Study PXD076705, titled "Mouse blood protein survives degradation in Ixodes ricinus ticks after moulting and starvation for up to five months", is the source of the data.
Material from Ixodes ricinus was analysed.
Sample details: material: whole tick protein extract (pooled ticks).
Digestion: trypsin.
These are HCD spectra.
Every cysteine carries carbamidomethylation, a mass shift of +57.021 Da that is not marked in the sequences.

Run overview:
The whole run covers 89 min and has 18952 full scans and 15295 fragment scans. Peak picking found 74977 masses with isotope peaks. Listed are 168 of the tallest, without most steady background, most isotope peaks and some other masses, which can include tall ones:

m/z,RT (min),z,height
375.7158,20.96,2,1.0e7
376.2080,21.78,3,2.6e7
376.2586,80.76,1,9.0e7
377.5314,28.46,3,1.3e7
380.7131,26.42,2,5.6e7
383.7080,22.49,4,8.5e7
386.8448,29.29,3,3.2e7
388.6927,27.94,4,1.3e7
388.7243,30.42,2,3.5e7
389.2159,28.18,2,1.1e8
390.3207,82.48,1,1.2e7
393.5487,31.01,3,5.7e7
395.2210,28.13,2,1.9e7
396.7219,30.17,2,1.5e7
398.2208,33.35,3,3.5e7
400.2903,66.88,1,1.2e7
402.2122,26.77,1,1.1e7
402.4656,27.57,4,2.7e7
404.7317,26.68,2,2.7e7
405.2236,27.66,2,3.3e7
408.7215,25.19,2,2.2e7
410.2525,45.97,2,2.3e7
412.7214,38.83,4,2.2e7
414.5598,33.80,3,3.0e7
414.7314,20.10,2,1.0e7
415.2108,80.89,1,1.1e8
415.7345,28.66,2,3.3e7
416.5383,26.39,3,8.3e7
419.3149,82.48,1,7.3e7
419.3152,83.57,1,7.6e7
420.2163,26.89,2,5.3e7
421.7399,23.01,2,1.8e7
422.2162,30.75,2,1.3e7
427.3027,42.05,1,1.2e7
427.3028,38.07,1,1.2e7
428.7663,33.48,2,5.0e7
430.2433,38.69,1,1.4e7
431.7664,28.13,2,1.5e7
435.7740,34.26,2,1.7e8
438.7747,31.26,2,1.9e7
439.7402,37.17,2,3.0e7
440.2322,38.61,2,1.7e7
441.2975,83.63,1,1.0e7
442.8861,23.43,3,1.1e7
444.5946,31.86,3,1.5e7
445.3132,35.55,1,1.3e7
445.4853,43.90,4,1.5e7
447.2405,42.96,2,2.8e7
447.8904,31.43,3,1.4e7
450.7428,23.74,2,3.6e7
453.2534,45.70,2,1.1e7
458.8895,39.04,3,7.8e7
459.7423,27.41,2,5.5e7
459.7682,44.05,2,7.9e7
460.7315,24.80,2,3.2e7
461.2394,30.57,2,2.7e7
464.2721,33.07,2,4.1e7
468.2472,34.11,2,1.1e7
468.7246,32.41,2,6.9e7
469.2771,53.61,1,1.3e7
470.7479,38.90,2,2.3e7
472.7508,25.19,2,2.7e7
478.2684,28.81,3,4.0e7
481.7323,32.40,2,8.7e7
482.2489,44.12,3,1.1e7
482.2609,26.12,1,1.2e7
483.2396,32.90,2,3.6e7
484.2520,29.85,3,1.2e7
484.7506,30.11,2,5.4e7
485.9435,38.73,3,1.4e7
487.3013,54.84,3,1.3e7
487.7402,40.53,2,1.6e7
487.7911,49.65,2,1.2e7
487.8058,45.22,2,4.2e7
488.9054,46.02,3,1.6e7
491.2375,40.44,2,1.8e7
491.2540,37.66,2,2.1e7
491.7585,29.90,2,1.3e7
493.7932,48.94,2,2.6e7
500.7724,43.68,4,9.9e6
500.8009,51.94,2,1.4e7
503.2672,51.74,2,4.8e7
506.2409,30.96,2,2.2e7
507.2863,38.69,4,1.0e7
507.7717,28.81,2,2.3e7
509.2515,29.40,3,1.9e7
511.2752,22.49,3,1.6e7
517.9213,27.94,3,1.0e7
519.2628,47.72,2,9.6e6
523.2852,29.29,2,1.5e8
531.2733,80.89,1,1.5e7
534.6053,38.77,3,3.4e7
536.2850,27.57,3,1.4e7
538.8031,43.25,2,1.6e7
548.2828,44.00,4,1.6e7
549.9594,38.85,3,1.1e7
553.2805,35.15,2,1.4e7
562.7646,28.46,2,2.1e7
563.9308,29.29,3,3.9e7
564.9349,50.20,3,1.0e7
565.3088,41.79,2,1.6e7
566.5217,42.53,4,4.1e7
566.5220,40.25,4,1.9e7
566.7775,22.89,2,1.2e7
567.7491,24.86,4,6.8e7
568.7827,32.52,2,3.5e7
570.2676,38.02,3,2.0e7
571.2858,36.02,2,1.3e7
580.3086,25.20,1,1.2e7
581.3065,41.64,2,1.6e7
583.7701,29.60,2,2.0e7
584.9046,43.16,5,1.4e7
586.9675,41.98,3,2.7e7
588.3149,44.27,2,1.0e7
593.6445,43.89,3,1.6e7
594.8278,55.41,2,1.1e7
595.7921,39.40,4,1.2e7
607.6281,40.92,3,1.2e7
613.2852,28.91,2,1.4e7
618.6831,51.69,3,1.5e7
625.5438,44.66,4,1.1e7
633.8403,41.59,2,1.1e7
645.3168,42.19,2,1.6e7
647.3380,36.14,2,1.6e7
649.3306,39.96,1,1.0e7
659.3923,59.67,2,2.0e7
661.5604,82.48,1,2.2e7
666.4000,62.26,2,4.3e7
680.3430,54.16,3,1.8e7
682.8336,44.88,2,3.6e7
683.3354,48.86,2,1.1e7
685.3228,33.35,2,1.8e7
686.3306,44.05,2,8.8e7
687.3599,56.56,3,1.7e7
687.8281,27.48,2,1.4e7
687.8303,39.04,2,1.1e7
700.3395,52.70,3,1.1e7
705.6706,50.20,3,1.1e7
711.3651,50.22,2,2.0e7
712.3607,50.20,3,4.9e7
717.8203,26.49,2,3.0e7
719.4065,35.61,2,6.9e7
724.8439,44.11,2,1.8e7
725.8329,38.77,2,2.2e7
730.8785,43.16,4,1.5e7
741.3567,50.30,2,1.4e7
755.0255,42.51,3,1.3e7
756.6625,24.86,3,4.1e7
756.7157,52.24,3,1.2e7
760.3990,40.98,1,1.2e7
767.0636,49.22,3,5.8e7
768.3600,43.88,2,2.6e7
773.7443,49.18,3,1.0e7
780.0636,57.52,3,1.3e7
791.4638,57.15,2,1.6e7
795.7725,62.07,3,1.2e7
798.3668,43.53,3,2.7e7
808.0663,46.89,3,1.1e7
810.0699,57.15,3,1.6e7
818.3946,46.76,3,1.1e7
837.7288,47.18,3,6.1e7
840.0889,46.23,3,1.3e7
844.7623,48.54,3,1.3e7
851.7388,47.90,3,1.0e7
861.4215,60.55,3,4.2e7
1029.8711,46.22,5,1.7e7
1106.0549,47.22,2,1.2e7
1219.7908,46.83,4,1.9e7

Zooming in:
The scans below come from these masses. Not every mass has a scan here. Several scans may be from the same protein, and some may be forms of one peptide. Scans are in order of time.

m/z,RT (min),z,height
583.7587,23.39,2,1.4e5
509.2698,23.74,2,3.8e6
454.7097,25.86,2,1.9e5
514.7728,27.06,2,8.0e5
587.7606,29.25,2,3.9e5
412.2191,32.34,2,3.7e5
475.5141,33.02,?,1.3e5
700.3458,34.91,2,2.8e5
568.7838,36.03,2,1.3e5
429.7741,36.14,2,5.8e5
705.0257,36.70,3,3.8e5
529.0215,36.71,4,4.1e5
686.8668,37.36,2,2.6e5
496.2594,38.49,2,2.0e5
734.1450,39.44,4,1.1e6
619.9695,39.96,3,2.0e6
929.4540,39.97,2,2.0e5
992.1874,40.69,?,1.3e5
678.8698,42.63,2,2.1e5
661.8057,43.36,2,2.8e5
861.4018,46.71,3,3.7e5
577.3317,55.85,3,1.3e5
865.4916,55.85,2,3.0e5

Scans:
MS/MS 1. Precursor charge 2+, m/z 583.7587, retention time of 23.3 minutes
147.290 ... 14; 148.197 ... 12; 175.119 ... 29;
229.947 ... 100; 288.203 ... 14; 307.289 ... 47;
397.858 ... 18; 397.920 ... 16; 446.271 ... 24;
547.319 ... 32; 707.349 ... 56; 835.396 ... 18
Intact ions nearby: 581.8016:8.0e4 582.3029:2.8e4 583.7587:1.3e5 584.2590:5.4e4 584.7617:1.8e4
Proposed peptide: ESDQCTSAIR
Certainty: 99%
Could also be: none in contention
Source protein: Lysosomal Pro-X carboxypeptidase (V5HKM6)
What each peak is:
147.290 ... 14 = unknown; 148.197 ... 12 = unknown; 175.119 ... 29 = y1;
229.947 ... 100 = unknown; 288.203 ... 14 = y2; 307.289 ... 47 = unknown;
397.858 ... 18 = unknown; 397.920 ... 16 = unknown; 446.271 ... 24 = y4;
547.319 ... 32 = y5; 707.349 ... 56 = y6; 835.396 ... 18 = y7

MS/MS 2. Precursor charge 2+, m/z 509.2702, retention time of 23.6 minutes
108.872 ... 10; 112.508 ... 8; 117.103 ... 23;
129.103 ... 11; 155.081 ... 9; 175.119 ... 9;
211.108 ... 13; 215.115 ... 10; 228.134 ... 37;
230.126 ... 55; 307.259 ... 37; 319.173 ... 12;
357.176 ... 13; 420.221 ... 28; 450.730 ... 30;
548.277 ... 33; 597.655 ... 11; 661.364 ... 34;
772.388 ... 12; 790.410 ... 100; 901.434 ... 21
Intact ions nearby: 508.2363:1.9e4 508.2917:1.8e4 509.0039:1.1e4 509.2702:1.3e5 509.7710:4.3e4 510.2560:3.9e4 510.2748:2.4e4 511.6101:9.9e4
Proposed peptide: VQELQTSGR
Certainty: 99%
Could also be: none in contention
Source protein: Putative secreted protein (A0A131Y5T9)
What each peak is:
108.872 ... 10 = unknown; 112.508 ... 8 = unknown; 117.103 ... 23 = unknown;
129.103 ... 11 = unknown; 155.081 ... 9 = unknown; 175.119 ... 9 = y1;
211.108 ... 13 = b2-NH3; 215.115 ... 10 = y2-NH3; 228.134 ... 37 = b2;
230.126 ... 55 = unknown; 307.259 ... 37 = unknown; 319.173 ... 12 = y3;
357.176 ... 13 = b3; 420.221 ... 28 = y4; 450.730 ... 30 = y8-H2O 2+;
548.277 ... 33 = y5; 597.655 ... 11 = unknown; 661.364 ... 34 = y6;
772.388 ... 12 = y7-H2O; 790.410 ... 100 = y7; 901.434 ... 21 = y8-NH3

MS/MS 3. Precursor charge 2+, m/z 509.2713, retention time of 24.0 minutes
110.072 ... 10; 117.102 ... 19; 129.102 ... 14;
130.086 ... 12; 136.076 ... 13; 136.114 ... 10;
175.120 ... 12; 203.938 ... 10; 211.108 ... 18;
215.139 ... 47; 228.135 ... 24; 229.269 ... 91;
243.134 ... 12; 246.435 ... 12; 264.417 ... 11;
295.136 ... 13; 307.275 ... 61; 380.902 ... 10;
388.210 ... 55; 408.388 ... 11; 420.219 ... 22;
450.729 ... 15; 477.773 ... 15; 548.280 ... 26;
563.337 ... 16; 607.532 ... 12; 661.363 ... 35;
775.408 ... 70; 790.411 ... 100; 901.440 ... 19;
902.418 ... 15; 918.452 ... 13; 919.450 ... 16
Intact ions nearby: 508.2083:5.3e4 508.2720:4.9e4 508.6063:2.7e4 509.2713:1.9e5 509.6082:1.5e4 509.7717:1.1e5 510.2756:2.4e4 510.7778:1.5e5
Same precursor as scan 2 and at about the same time. Shared peaks include that scan's b2, y1, y4, y5, y6 and y7.
Proposed peptide: VQELQTSGR
Certainty: 99%
Could also be: none in contention
Source protein: Putative secreted protein (A0A131Y5T9)
What each peak is:
110.072 ... 10 = unknown; 117.102 ... 19 = unknown; 129.102 ... 14 = unknown;
130.086 ... 12 = unknown; 136.076 ... 13 = unknown; 136.114 ... 10 = unknown;
175.120 ... 12 = y1; 203.938 ... 10 = unknown; 211.108 ... 18 = b2-NH3;
215.139 ... 47 = unknown; 228.135 ... 24 = b2; 229.269 ... 91 = unknown;
243.134 ... 12 = unknown; 246.435 ... 12 = unknown; 264.417 ... 11 = unknown;
295.136 ... 13 = unknown; 307.275 ... 61 = unknown; 380.902 ... 10 = unknown;
388.210 ... 55 = unknown; 408.388 ... 11 = unknown; 420.219 ... 22 = y4;
450.729 ... 15 = y8-H2O 2+; 477.773 ... 15 = unknown; 548.280 ... 26 = y5;
563.337 ... 16 = unknown; 607.532 ... 12 = unknown; 661.363 ... 35 = y6;
775.408 ... 70 = unknown; 790.411 ... 100 = y7; 901.440 ... 19 = y8-NH3;
902.418 ... 15 = unknown; 918.452 ... 13 = y8; 919.450 ... 16 = unknown

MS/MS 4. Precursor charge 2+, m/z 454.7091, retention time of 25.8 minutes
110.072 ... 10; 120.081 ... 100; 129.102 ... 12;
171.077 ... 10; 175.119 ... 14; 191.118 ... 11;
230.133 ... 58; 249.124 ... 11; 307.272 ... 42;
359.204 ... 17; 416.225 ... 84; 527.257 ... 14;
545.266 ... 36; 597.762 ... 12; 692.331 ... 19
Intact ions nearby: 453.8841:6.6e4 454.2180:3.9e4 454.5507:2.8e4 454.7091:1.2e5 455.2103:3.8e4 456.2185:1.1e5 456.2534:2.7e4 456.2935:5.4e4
Proposed peptide: ESFEGPSR
Certainty: 99%
Could also be: none in contention
Source protein: Lysosomal Pro-X carboxypeptidase (V5HKM6)
What each peak is:
110.072 ... 10 = unknown; 120.081 ... 100 = Imm-F; 129.102 ... 12 = unknown;
171.077 ... 10 = unknown; 175.119 ... 14 = y1; 191.118 ... 11 = unknown;
230.133 ... 58 = unknown; 249.124 ... 11 = unknown; 307.272 ... 42 = unknown;
359.204 ... 17 = y3; 416.225 ... 84 = y4; 527.257 ... 14 = y5-H2O;
545.266 ... 36 = y5; 597.762 ... 12 = unknown; 692.331 ... 19 = y6

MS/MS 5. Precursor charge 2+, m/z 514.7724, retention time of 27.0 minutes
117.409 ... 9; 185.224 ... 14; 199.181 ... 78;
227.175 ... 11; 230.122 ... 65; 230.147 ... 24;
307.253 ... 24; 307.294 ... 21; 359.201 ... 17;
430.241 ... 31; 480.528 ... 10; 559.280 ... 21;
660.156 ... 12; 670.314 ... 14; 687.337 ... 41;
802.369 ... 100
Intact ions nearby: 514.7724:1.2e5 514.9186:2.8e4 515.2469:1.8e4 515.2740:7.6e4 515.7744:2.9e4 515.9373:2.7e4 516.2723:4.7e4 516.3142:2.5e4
Proposed peptide: LIDQEAPSR
Certainty: 99%
Could also be: none in contention
Source protein: Putative secreted protein (A0A131Y5T9)
What each peak is:
117.409 ... 9 = unknown; 185.224 ... 14 = unknown; 199.181 ... 78 = a2;
227.175 ... 11 = b2; 230.122 ... 65 = unknown; 230.147 ... 24 = unknown;
307.253 ... 24 = unknown; 307.294 ... 21 = unknown; 359.201 ... 17 = y3;
430.241 ... 31 = y4; 480.528 ... 10 = unknown; 559.280 ... 21 = y5;
660.156 ... 12 = unknown; 670.314 ... 14 = y6-NH3; 687.337 ... 41 = y6;
802.369 ... 100 = y7

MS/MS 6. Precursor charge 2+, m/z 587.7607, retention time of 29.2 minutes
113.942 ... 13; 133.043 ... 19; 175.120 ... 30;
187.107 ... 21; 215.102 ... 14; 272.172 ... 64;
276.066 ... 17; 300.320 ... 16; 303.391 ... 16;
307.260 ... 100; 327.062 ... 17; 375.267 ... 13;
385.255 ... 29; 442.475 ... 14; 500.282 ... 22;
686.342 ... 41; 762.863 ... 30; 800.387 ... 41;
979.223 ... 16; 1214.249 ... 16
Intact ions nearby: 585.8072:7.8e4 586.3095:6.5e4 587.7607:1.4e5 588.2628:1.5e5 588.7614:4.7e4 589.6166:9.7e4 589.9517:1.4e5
Proposed peptide: VDCNGEDIPR
Certainty: 99%
Could also be: none in contention
Source protein: Putative chorion peroxidase (V5GG88)
What each peak is:
113.942 ... 13 = unknown; 133.043 ... 19 = Imm-C(cam); 175.120 ... 30 = y1;
187.107 ... 21 = a2; 215.102 ... 14 = b2; 272.172 ... 64 = y2;
276.066 ... 17 = internal DC; 300.320 ... 16 = unknown; 303.391 ... 16 = unknown;
307.260 ... 100 = unknown; 327.062 ... 17 = unknown; 375.267 ... 13 = unknown;
385.255 ... 29 = y3; 442.475 ... 14 = unknown; 500.282 ... 22 = y4;
686.342 ... 41 = y6; 762.863 ... 30 = unknown; 800.387 ... 41 = y7;
979.223 ... 16 = unknown; 1214.249 ... 16 = unknown

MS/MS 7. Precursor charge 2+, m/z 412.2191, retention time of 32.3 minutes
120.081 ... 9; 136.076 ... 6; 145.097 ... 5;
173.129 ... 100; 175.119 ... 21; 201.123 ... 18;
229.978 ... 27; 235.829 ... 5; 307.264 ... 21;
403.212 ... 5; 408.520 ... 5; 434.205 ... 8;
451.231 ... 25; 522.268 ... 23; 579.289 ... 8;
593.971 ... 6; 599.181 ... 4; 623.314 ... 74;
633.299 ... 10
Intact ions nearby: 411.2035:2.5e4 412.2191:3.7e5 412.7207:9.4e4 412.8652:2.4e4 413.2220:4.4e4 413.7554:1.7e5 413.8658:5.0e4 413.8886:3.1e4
Proposed peptide: SLTAFER
Certainty: 95%
Could also be: none in contention
Source protein: Putative chorion peroxidase (V5GG88)
What each peak is:
120.081 ... 9 = Imm-F; 136.076 ... 6 = unknown; 145.097 ... 5 = unknown;
173.129 ... 100 = a2; 175.119 ... 21 = y1; 201.123 ... 18 = b2;
229.978 ... 27 = unknown; 235.829 ... 5 = unknown; 307.264 ... 21 = unknown;
403.212 ... 5 = parent-H2O 2+; 408.520 ... 5 = unknown; 434.205 ... 8 = y3-NH3;
451.231 ... 25 = y3; 522.268 ... 23 = y4; 579.289 ... 8 = unknown;
593.971 ... 6 = unknown; 599.181 ... 4 = unknown; 623.314 ... 74 = y5;
633.299 ... 10 = unknown

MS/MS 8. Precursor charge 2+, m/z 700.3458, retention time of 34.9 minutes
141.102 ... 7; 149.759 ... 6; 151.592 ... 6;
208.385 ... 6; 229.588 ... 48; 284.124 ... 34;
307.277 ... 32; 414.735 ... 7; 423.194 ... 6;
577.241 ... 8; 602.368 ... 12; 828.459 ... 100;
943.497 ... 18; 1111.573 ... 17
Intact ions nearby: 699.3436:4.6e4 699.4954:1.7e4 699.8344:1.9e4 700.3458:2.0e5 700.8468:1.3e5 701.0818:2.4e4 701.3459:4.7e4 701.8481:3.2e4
Proposed peptide: SSNPADPESVVAAR
Certainty: 90%
Could also be: none in contention
Source protein: Lysosomal Pro-X carboxypeptidase (V5HKM6)
What each peak is:
141.102 ... 7 = unknown; 149.759 ... 6 = unknown; 151.592 ... 6 = unknown;
208.385 ... 6 = unknown; 229.588 ... 48 = unknown; 284.124 ... 34 = internal PAD;
307.277 ... 32 = unknown; 414.735 ... 7 = y8 2+; 423.194 ... 6 = unknown;
577.241 ... 8 = unknown; 602.368 ... 12 = y6; 828.459 ... 100 = y8;
943.497 ... 18 = y9; 1111.573 ... 17 = y11

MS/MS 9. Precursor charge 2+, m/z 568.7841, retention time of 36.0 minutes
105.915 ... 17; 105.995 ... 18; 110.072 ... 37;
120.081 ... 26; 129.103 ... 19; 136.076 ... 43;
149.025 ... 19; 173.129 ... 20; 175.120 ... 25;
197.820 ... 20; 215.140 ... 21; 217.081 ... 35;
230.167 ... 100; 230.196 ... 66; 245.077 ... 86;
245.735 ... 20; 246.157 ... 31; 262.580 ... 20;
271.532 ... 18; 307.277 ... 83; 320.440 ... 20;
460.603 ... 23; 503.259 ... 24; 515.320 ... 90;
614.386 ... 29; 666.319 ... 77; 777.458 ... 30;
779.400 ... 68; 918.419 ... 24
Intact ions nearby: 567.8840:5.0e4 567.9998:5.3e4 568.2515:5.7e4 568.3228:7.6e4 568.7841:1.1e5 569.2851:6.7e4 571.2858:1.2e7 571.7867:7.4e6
Proposed peptide: DEILYQEAR
Certainty: 99%
Could also be: none in contention
Source protein: Putative chorion peroxidase (V5GG88)
What each peak is:
105.915 ... 17 = unknown; 105.995 ... 18 = unknown; 110.072 ... 37 = unknown;
120.081 ... 26 = unknown; 129.103 ... 19 = unknown; 136.076 ... 43 = Imm-Y;
149.025 ... 19 = unknown; 173.129 ... 20 = unknown; 175.120 ... 25 = y1;
197.820 ... 20 = unknown; 215.140 ... 21 = unknown; 217.081 ... 35 = a2;
230.167 ... 100 = unknown; 230.196 ... 66 = unknown; 245.077 ... 86 = b2;
245.735 ... 20 = unknown; 246.157 ... 31 = y2; 262.580 ... 20 = unknown;
271.532 ... 18 = unknown; 307.277 ... 83 = unknown; 320.440 ... 20 = unknown;
460.603 ... 23 = unknown; 503.259 ... 24 = y4; 515.320 ... 90 = unknown;
614.386 ... 29 = unknown; 666.319 ... 77 = y5; 777.458 ... 30 = unknown;
779.400 ... 68 = y6; 918.419 ... 24 = unknown

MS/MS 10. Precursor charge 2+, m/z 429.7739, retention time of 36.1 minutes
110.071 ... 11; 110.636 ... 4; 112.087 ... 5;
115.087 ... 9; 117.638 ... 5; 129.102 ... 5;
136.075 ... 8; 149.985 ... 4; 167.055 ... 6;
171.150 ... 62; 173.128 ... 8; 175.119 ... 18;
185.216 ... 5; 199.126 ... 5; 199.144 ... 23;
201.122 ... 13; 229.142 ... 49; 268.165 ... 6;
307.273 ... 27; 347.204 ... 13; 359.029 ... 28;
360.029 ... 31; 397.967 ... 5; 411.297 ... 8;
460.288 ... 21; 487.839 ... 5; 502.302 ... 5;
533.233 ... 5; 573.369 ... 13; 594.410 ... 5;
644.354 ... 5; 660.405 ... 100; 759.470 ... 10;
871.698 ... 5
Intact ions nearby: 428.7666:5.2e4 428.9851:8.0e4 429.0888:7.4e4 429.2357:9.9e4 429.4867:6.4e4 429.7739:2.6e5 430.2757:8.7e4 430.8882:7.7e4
Proposed peptide: VVSLLATR
Certainty: 99%
Could also be: none in contention
Source protein: Putative secreted protein (A0A147BP27)
What each peak is:
110.071 ... 11 = unknown; 110.636 ... 4 = unknown; 112.087 ... 5 = Imm-R-NH3;
115.087 ... 9 = unknown; 117.638 ... 5 = unknown; 129.102 ... 5 = unknown;
136.075 ... 8 = unknown; 149.985 ... 4 = unknown; 167.055 ... 6 = unknown;
171.150 ... 62 = a2; 173.128 ... 8 = internal SL-CO; 175.119 ... 18 = y1;
185.216 ... 5 = unknown; 199.126 ... 5 = unknown; 199.144 ... 23 = b2;
201.122 ... 13 = internal SL; 229.142 ... 49 = unknown; 268.165 ... 6 = b3-H2O;
307.273 ... 27 = unknown; 347.204 ... 13 = y3; 359.029 ... 28 = unknown;
360.029 ... 31 = unknown; 397.967 ... 5 = unknown; 411.297 ... 8 = unknown;
460.288 ... 21 = y4; 487.839 ... 5 = unknown; 502.302 ... 5 = unknown;
533.233 ... 5 = unknown; 573.369 ... 13 = y5; 594.410 ... 5 = unknown;
644.354 ... 5 = unknown; 660.405 ... 100 = y6; 759.470 ... 10 = y7;
871.698 ... 5 = unknown

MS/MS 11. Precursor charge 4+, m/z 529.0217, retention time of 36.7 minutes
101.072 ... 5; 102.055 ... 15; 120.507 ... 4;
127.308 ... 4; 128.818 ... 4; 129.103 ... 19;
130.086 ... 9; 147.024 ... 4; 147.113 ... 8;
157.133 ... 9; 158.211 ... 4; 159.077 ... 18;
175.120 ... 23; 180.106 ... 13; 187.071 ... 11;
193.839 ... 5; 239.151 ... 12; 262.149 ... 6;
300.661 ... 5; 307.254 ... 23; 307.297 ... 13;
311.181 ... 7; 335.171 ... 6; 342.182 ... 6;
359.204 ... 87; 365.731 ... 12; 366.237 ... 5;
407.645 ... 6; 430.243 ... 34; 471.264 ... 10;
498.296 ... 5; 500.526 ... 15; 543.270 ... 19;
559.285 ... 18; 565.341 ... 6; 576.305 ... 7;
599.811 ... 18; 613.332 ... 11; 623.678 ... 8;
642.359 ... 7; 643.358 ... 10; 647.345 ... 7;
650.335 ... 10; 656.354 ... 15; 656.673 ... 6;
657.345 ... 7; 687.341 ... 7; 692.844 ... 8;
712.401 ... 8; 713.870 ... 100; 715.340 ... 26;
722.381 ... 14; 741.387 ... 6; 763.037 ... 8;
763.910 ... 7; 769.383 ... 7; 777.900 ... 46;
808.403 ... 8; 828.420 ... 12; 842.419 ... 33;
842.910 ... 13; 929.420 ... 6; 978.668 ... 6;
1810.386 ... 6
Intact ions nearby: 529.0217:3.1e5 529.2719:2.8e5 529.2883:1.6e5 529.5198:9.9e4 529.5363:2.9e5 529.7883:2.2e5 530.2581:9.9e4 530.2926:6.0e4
Relative to scan 5, the neutral mass is about 1084.53 Da heavier. Recurring here: that scan's y3, y4, y5 and y6.
Proposed peptide: VRSQEDVDRLIDQEAPSR
Certainty: 99%
Could also be: none in contention
Source protein: Putative secreted protein (A0A131Y5T9)
What each peak is:
101.072 ... 5 = Imm-Q; 102.055 ... 15 = Imm-E; 120.507 ... 4 = unknown;
127.308 ... 4 = unknown; 128.818 ... 4 = unknown; 129.103 ... 19 = unknown;
130.086 ... 9 = unknown; 147.024 ... 4 = unknown; 147.113 ... 8 = unknown;
157.133 ... 9 = unknown; 158.211 ... 4 = unknown; 159.077 ... 18 = unknown;
175.120 ... 23 = y1; 180.106 ... 13 = y3 2+; 187.071 ... 11 = unknown;
193.839 ... 5 = unknown; 239.151 ... 12 = b2-NH3; 262.149 ... 6 = y2;
300.661 ... 5 = b5 2+; 307.254 ... 23 = unknown; 307.297 ... 13 = unknown;
311.181 ... 7 = unknown; 335.171 ... 6 = y6-H2O 2+; 342.182 ... 6 = y3-NH3;
359.204 ... 87 = y3; 365.731 ... 12 = unknown; 366.237 ... 5 = unknown;
407.645 ... 6 = unknown; 430.243 ... 34 = y4; 471.264 ... 10 = b4;
498.296 ... 5 = unknown; 500.526 ... 15 = unknown; 543.270 ... 19 = b9 2+;
559.285 ... 18 = y5; 565.341 ... 6 = unknown; 576.305 ... 7 = unknown;
599.811 ... 18 = b10 2+; 613.332 ... 11 = unknown; 623.678 ... 8 = unknown;
642.359 ... 7 = unknown; 643.358 ... 10 = unknown; 647.345 ... 7 = b11-H2O 2+;
650.335 ... 10 = y11 2+; 656.354 ... 15 = b11 2+; 656.673 ... 6 = unknown;
657.345 ... 7 = unknown; 687.341 ... 7 = y6; 692.844 ... 8 = unknown;
712.401 ... 8 = unknown; 713.870 ... 100 = b12 2+; 715.340 ... 26 = b6;
722.381 ... 14 = unknown; 741.387 ... 6 = unknown; 763.037 ... 8 = unknown;
763.910 ... 7 = unknown; 769.383 ... 7 = b13-NH3 2+; 777.900 ... 46 = b13 2+;
808.403 ... 8 = unknown; 828.420 ... 12 = unknown; 842.419 ... 33 = b14 2+;
842.910 ... 13 = unknown; 929.420 ... 6 = b8; 978.668 ... 6 = unknown;
1810.386 ... 6 = unknown

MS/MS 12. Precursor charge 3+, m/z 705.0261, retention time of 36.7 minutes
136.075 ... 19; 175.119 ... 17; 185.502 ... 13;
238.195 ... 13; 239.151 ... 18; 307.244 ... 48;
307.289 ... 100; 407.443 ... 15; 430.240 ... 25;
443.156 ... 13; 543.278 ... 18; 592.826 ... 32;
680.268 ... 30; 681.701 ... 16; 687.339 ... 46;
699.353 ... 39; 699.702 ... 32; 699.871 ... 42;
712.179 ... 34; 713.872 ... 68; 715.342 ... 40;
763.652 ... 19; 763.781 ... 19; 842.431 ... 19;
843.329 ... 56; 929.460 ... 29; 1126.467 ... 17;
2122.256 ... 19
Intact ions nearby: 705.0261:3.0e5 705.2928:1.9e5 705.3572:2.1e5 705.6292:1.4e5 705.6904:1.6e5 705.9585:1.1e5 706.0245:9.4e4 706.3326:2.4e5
Same neutral mass as scan 11, in a different charge state and at about the same time. Shared peaks include scan 11's b6, b9 2+, b12 2+, b14 2+, y1, y4 and y6.
Proposed peptide: VRSQEDVDRLIDQEAPSR
Certainty: 90%
Could also be: none in contention
Source protein: Putative secreted protein (A0A131Y5T9)
What each peak is:
136.075 ... 19 = unknown; 175.119 ... 17 = y1; 185.502 ... 13 = unknown;
238.195 ... 13 = unknown; 239.151 ... 18 = b2-NH3; 307.244 ... 48 = unknown;
307.289 ... 100 = unknown; 407.443 ... 15 = unknown; 430.240 ... 25 = y4;
443.156 ... 13 = unknown; 543.278 ... 18 = b9 2+; 592.826 ... 32 = y10 2+;
680.268 ... 30 = unknown; 681.701 ... 16 = unknown; 687.339 ... 46 = y6;
699.353 ... 39 = parent-NH3 3+; 699.702 ... 32 = unknown; 699.871 ... 42 = y12 2+;
712.179 ... 34 = unknown; 713.872 ... 68 = b12 2+; 715.342 ... 40 = b6;
763.652 ... 19 = unknown; 763.781 ... 19 = unknown; 842.431 ... 19 = b14 2+;
843.329 ... 56 = unknown; 929.460 ... 29 = y16 2+; 1126.467 ... 17 = unknown;
2122.256 ... 19 = unknown

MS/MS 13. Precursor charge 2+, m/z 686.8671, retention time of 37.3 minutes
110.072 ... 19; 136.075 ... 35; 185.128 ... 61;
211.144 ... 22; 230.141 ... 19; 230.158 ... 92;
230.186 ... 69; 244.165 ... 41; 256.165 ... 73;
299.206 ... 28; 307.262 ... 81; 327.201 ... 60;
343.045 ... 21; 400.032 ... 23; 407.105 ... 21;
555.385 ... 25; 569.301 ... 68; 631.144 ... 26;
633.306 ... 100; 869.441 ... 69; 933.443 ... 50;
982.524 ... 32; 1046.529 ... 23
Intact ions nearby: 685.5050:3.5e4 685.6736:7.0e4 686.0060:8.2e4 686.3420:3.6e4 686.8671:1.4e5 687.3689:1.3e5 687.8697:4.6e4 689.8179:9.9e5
Proposed peptide: LAAAINSVPVM(ox)DR
Certainty: 90%
Could also be: none in contention
Source protein: Uncharacterized protein (V5IFE9)
What each peak is:
110.072 ... 19 = unknown; 136.075 ... 35 = unknown; 185.128 ... 61 = b2;
211.144 ... 22 = unknown; 230.141 ... 19 = unknown; 230.158 ... 92 = unknown;
230.186 ... 69 = unknown; 244.165 ... 41 = unknown; 256.165 ... 73 = b3;
299.206 ... 28 = a4; 307.262 ... 81 = unknown; 327.201 ... 60 = b4;
343.045 ... 21 = unknown; 400.032 ... 23 = unknown; 407.105 ... 21 = unknown;
555.385 ... 25 = unknown; 569.301 ... 68 = y5-CH4SO; 631.144 ... 26 = unknown;
633.306 ... 100 = y5; 869.441 ... 69 = y8-CH4SO; 933.443 ... 50 = y8;
982.524 ... 32 = y9-CH4SO; 1046.529 ... 23 = y9

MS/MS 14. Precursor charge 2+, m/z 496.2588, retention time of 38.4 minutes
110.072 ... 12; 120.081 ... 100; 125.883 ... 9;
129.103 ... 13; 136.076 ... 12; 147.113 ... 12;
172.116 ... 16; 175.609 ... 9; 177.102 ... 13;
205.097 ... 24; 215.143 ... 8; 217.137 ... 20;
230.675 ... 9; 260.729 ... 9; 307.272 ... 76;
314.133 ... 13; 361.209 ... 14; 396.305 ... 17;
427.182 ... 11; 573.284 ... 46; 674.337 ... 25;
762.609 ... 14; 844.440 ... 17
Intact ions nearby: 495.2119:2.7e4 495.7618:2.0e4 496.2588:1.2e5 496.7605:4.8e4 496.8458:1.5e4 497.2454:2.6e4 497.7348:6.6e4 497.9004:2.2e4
Proposed peptide: FGLTPDVDK
Certainty: 99%
Could also be: none in contention
Source protein: Lysosomal Pro-X carboxypeptidase (V5HKM6)
What each peak is:
110.072 ... 12 = unknown; 120.081 ... 100 = Imm-F; 125.883 ... 9 = unknown;
129.103 ... 13 = y1-H2O; 136.076 ... 12 = unknown; 147.113 ... 12 = y1;
172.116 ... 16 = unknown; 175.609 ... 9 = unknown; 177.102 ... 13 = a2;
205.097 ... 24 = b2; 215.143 ... 8 = unknown; 217.137 ... 20 = unknown;
230.675 ... 9 = unknown; 260.729 ... 9 = unknown; 307.272 ... 76 = unknown;
314.133 ... 13 = internal TPD; 361.209 ... 14 = y3; 396.305 ... 17 = unknown;
427.182 ... 11 = internal PDVD; 573.284 ... 46 = y5; 674.337 ... 25 = y6;
762.609 ... 14 = unknown; 844.440 ... 17 = y8

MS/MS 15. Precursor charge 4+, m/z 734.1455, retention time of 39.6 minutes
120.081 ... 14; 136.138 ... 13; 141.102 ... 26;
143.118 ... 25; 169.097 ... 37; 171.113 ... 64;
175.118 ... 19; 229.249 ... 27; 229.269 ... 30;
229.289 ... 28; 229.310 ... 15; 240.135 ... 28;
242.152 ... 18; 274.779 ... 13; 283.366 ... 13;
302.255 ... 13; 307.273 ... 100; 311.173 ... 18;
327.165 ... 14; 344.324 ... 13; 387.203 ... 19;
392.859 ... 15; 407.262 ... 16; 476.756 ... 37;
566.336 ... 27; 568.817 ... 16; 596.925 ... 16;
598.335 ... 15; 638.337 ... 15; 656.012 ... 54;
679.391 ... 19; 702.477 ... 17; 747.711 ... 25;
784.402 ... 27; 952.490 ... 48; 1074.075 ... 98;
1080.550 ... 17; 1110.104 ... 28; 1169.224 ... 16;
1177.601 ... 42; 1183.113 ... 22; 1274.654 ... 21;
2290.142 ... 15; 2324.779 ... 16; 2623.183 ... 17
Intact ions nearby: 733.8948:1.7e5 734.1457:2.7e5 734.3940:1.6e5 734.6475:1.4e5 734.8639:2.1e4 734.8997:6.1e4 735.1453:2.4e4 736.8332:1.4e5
Proposed peptide: VAASPAAFAPSAGRPLPPPPGAPAQGTHSVR via the M+1 peak
Certainty: 90%
Could also be: none in contention
Source protein: Putative alpha-macroglobulin (V5H7Z4)
What each peak is:
120.081 ... 14 = Imm-F; 136.138 ... 13 = unknown; 141.102 ... 26 = internal PA-CO;
143.118 ... 25 = a2; 169.097 ... 37 = internal PA; 171.113 ... 64 = b2;
175.118 ... 19 = y1; 229.249 ... 27 = unknown; 229.269 ... 30 = unknown;
229.289 ... 28 = unknown; 229.310 ... 15 = unknown; 240.135 ... 28 = internal PAA;
242.152 ... 18 = b3; 274.779 ... 13 = unknown; 283.366 ... 13 = unknown;
302.255 ... 13 = unknown; 307.273 ... 100 = unknown; 311.173 ... 18 = b4-H2O;
327.165 ... 14 = internal AASP; 344.324 ... 13 = unknown; 387.203 ... 19 = internal PAAF;
392.859 ... 15 = unknown; 407.262 ... 16 = unknown; 476.756 ... 37 = y9 2+;
566.336 ... 27 = unknown; 568.817 ... 16 = unknown; 596.925 ... 16 = unknown;
598.335 ... 15 = unknown; 638.337 ... 15 = y6-H2O; 656.012 ... 54 = unknown;
679.391 ... 19 = unknown; 702.477 ... 17 = unknown; 747.711 ... 25 = unknown;
784.402 ... 27 = y7; 952.490 ... 48 = y9; 1074.075 ... 98 = y22 2+;
1080.550 ... 17 = y11; 1110.104 ... 28 = unknown; 1169.224 ... 16 = unknown;
1177.601 ... 42 = y12; 1183.113 ... 22 = y24 2+; 1274.654 ... 21 = y13;
2290.142 ... 15 = unknown; 2324.779 ... 16 = unknown; 2623.183 ... 17 = unknown

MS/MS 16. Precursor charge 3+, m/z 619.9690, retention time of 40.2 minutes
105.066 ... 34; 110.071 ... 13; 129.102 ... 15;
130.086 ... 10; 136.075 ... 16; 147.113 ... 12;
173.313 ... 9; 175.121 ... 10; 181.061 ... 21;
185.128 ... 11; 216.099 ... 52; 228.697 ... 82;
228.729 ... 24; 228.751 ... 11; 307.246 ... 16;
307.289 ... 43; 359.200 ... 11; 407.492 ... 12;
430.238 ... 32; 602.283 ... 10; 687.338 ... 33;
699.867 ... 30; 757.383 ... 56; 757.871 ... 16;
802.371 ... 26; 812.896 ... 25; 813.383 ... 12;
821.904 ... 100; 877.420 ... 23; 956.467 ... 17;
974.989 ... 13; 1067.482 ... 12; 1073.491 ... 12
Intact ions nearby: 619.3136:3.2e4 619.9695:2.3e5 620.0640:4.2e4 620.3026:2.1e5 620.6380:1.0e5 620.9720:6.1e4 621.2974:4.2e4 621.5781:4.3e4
Relative to scan 12, the neutral mass is about 255.17 Da lighter. Recurring here: scan 12's y1, y4, y6 and y12 2+.
Proposed peptide: SQEDVDRLIDQEAPSR
Certainty: 99%
Could also be: none in contention
Source protein: Putative secreted protein (A0A131Y5T9)
What each peak is:
105.066 ... 34 = unknown; 110.071 ... 13 = unknown; 129.102 ... 15 = unknown;
130.086 ... 10 = unknown; 136.075 ... 16 = unknown; 147.113 ... 12 = unknown;
173.313 ... 9 = unknown; 175.121 ... 10 = y1; 181.061 ... 21 = unknown;
185.128 ... 11 = unknown; 216.099 ... 52 = b2; 228.697 ... 82 = unknown;
228.729 ... 24 = unknown; 228.751 ... 11 = unknown; 307.246 ... 16 = unknown;
307.289 ... 43 = unknown; 359.200 ... 11 = y3; 407.492 ... 12 = unknown;
430.238 ... 32 = y4; 602.283 ... 10 = unknown; 687.338 ... 33 = y6;
699.867 ... 30 = y12 2+; 757.383 ... 56 = y13 2+; 757.871 ... 16 = unknown;
802.371 ... 26 = y7; 812.896 ... 25 = y14-H2O 2+; 813.383 ... 12 = y14-NH3 2+;
821.904 ... 100 = y14 2+; 877.420 ... 23 = y15-NH3 2+; 956.467 ... 17 = unknown;
974.989 ... 13 = unknown; 1067.482 ... 12 = unknown; 1073.491 ... 12 = unknown

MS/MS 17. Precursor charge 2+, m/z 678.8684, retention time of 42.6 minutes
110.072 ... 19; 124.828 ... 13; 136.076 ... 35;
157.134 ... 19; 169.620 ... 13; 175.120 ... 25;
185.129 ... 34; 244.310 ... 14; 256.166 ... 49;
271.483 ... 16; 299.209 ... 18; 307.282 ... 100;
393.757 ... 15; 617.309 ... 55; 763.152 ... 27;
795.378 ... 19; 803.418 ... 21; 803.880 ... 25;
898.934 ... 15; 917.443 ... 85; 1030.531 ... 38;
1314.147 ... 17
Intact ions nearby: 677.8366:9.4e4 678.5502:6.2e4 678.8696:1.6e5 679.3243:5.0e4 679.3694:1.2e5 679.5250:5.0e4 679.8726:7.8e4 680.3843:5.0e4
Compared with scan 13, the neutral mass is about 16.00 Da lighter. The peaks in common include that scan's b2 and b3. Shifted by that mass: scan 13's y5 to 617.309, y8 to 917.443, y9 to 1030.531.
Proposed peptide: LAAAINSVPVMDR
Certainty: 99%
Could also be: none in contention
Source protein: Uncharacterized protein (V5IFE9)
What each peak is:
110.072 ... 19 = unknown; 124.828 ... 13 = unknown; 136.076 ... 35 = unknown;
157.134 ... 19 = a2; 169.620 ... 13 = unknown; 175.120 ... 25 = y1;
185.129 ... 34 = b2; 244.310 ... 14 = unknown; 256.166 ... 49 = b3;
271.483 ... 16 = unknown; 299.209 ... 18 = unknown; 307.282 ... 100 = unknown;
393.757 ... 15 = unknown; 617.309 ... 55 = y5; 763.152 ... 27 = unknown;
795.378 ... 19 = unknown; 803.418 ... 21 = y7; 803.880 ... 25 = unknown;
898.934 ... 15 = unknown; 917.443 ... 85 = y8; 1030.531 ... 38 = y9;
1314.147 ... 17 = unknown

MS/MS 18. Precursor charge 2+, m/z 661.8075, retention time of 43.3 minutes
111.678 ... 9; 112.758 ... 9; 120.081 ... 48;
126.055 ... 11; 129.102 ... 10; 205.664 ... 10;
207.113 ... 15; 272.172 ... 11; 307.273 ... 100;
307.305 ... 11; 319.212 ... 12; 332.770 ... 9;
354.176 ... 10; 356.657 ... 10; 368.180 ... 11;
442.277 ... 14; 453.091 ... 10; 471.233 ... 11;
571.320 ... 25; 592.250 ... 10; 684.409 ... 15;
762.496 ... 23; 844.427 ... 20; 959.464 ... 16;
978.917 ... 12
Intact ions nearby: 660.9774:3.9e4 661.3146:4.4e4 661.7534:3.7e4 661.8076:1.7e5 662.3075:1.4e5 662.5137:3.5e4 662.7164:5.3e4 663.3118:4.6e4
Proposed peptide: FSEDCLEGLPR
Certainty: 99%
Could also be: none in contention
Source protein: Putative secreted protein (A0A147BP27)
What each peak is:
111.678 ... 9 = unknown; 112.758 ... 9 = unknown; 120.081 ... 48 = Imm-F;
126.055 ... 11 = unknown; 129.102 ... 10 = unknown; 205.664 ... 10 = unknown;
207.113 ... 15 = a2; 272.172 ... 11 = y2; 307.273 ... 100 = unknown;
307.305 ... 11 = unknown; 319.212 ... 12 = unknown; 332.770 ... 9 = unknown;
354.176 ... 10 = unknown; 356.657 ... 10 = unknown; 368.180 ... 11 = unknown;
442.277 ... 14 = y4; 453.091 ... 10 = unknown; 471.233 ... 11 = y8-H2O 2+;
571.320 ... 25 = y5; 592.250 ... 10 = unknown; 684.409 ... 15 = y6;
762.496 ... 23 = unknown; 844.427 ... 20 = y7; 959.464 ... 16 = y8;
978.917 ... 12 = unknown

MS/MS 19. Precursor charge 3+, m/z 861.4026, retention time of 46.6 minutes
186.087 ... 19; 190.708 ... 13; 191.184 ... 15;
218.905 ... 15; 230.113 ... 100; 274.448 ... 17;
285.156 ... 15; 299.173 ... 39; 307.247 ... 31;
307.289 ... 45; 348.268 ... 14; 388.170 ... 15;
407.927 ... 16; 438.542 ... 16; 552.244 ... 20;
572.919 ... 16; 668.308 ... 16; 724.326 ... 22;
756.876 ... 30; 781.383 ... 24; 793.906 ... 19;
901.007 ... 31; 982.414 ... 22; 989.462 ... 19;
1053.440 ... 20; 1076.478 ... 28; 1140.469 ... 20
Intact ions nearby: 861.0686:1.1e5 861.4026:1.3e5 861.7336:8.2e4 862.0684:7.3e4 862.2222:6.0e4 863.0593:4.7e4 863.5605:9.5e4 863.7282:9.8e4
Proposed peptide: NAIEQTCVQGLNLSAEETATM(ox)ER via the M+1 peak
Certainty: 90%
Could also be: none in contention
Source protein: Putative secreted protein (A0A131Y5T9)
What each peak is:
186.087 ... 19 = b2; 190.708 ... 13 = unknown; 191.184 ... 15 = unknown;
218.905 ... 15 = unknown; 230.113 ... 100 = unknown; 274.448 ... 17 = unknown;
285.156 ... 15 = internal VQG; 299.173 ... 39 = b3; 307.247 ... 31 = unknown;
307.289 ... 45 = unknown; 348.268 ... 14 = unknown; 388.170 ... 15 = unknown;
407.927 ... 16 = unknown; 438.542 ... 16 = unknown; 552.244 ... 20 = y4;
572.919 ... 16 = unknown; 668.308 ... 16 = unknown; 724.326 ... 22 = y6;
756.876 ... 30 = unknown; 781.383 ... 24 = unknown; 793.906 ... 19 = unknown;
901.007 ... 31 = unknown; 982.414 ... 22 = y8; 989.462 ... 19 = unknown;
1053.440 ... 20 = y9; 1076.478 ... 28 = y10-CH4SO; 1140.469 ... 20 = y10

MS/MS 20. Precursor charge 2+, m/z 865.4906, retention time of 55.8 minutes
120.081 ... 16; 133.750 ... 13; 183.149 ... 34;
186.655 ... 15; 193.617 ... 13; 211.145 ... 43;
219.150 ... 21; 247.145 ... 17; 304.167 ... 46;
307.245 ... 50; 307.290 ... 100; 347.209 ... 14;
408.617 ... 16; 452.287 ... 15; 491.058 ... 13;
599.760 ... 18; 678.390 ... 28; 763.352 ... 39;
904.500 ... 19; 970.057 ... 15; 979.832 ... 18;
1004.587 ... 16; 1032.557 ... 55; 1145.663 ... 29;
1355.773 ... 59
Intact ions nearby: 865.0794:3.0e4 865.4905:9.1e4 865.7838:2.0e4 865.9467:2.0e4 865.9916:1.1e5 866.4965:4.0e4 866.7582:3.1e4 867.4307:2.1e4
Proposed peptide: VFGAPLIQNQVIQFR
Certainty: 90%
Could also be: none in contention
Source protein: Uncharacterized protein (V5IFE9)
What each peak is:
120.081 ... 16 = Imm-F; 133.750 ... 13 = unknown; 183.149 ... 34 = internal PL-CO;
186.655 ... 15 = unknown; 193.617 ... 13 = unknown; 211.145 ... 43 = internal PL;
219.150 ... 21 = a2; 247.145 ... 17 = b2; 304.167 ... 46 = b3;
307.245 ... 50 = unknown; 307.290 ... 100 = unknown; 347.209 ... 14 = unknown;
408.617 ... 16 = unknown; 452.287 ... 15 = internal PLIQ; 491.058 ... 13 = unknown;
599.760 ... 18 = unknown; 678.390 ... 28 = y11 2+; 763.352 ... 39 = unknown;
904.500 ... 19 = y7; 970.057 ... 15 = unknown; 979.832 ... 18 = unknown;
1004.587 ... 16 = unknown; 1032.557 ... 55 = y8; 1145.663 ... 29 = y9;
1355.773 ... 59 = y11

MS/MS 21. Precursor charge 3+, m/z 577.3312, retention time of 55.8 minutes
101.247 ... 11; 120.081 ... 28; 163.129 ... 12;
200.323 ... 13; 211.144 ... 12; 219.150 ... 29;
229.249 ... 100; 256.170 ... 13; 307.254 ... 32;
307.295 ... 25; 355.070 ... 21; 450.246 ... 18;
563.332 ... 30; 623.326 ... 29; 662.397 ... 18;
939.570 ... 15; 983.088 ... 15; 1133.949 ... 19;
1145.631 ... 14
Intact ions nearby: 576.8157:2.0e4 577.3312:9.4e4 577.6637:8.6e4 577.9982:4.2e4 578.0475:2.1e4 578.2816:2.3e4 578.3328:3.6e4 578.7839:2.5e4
Proposed peptide: VFGAPLIQNQVIQFR
Certainty: 90%
Could also be: none in contention
Source protein: Uncharacterized protein (V5IFE9)
What each peak is:
101.247 ... 11 = unknown; 120.081 ... 28 = Imm-F; 163.129 ... 12 = unknown;
200.323 ... 13 = unknown; 211.144 ... 12 = unknown; 219.150 ... 29 = a2;
229.249 ... 100 = unknown; 256.170 ... 13 = unknown; 307.254 ... 32 = unknown;
307.295 ... 25 = unknown; 355.070 ... 21 = unknown; 450.246 ... 18 = y3;
563.332 ... 30 = y4; 623.326 ... 29 = unknown; 662.397 ... 18 = y5;
939.570 ... 15 = unknown; 983.088 ... 15 = unknown; 1133.949 ... 19 = unknown;
1145.631 ... 14 = y9

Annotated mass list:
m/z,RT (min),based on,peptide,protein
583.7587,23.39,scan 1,ESDQCTSAIR,Lysosomal Pro-X carboxypeptidase (V5HKM6)
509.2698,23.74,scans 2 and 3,VQELQTSGR,Putative secreted protein (A0A131Y5T9)
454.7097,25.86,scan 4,ESFEGPSR,Lysosomal Pro-X carboxypeptidase (V5HKM6)
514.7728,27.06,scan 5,LIDQEAPSR,Putative secreted protein (A0A131Y5T9)
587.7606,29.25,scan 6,VDCNGEDIPR,Putative chorion peroxidase (V5GG88)
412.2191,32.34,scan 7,SLTAFER,Putative chorion peroxidase (V5GG88)
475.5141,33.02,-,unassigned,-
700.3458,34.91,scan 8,SSNPADPESVVAAR,Lysosomal Pro-X carboxypeptidase (V5HKM6)
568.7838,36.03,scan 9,DEILYQEAR,Putative chorion peroxidase (V5GG88)
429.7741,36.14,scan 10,VVSLLATR,Putative secreted protein (A0A147BP27)
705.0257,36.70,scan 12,VRSQEDVDRLIDQEAPSR,Putative secreted protein (A0A131Y5T9)
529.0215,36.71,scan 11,VRSQEDVDRLIDQEAPSR,Putative secreted protein (A0A131Y5T9)
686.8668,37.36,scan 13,LAAAINSVPVM(ox)DR,Uncharacterized protein (V5IFE9)
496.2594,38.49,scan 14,FGLTPDVDK,Lysosomal Pro-X carboxypeptidase (V5HKM6)
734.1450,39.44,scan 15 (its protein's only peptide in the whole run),VAASPAAFAPSAGRPLPPPPGAPAQGTHSVR via the M+1 peak,Putative alpha-macroglobulin (V5H7Z4) (rests on one peptide)
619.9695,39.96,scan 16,SQEDVDRLIDQEAPSR,Putative secreted protein (A0A131Y5T9)
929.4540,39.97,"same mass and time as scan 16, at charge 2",SQEDVDRLIDQEAPSR,Putative secreted protein (A0A131Y5T9)
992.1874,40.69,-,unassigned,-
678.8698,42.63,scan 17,LAAAINSVPVMDR,Uncharacterized protein (V5IFE9)
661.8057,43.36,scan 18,FSEDCLEGLPR,Putative secreted protein (A0A147BP27)
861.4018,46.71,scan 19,NAIEQTCVQGLNLSAEETATM(ox)ER via the M+1 peak,Putative secreted protein (A0A131Y5T9)
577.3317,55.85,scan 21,VFGAPLIQNQVIQFR,Uncharacterized protein (V5IFE9)
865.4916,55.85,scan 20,VFGAPLIQNQVIQFR,Uncharacterized protein (V5IFE9)

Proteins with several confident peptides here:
- Scans 1, 4, 8 and 14: 4 peptides of Lysosomal Pro-X carboxypeptidase (V5HKM6). These scans cover residues 54-61, 149-158, 317-325 and 380-393 of its 411 residues.
- Scans 2, 3, 5, 11, 12, 16 and 19: 5 peptides of Putative secreted protein (A0A131Y5T9). These scans cover residues 55-86 and 89-106 of its 137 residues.
- Scans 6, 7 and 9: 3 peptides of Putative chorion peroxidase (V5GG88). These scans cover residues 259-265, 498-506 and 791-800 of its 813 residues.
- Scans 10 and 18: 2 peptides of Putative secreted protein (A0A147BP27). These scans cover residues 74-92 of its 242 residues.
- Scans 13, 17, 20 and 21: 2 peptides of Uncharacterized protein (V5IFE9). These scans cover residues 245-257 and 271-285 of its 383 residues.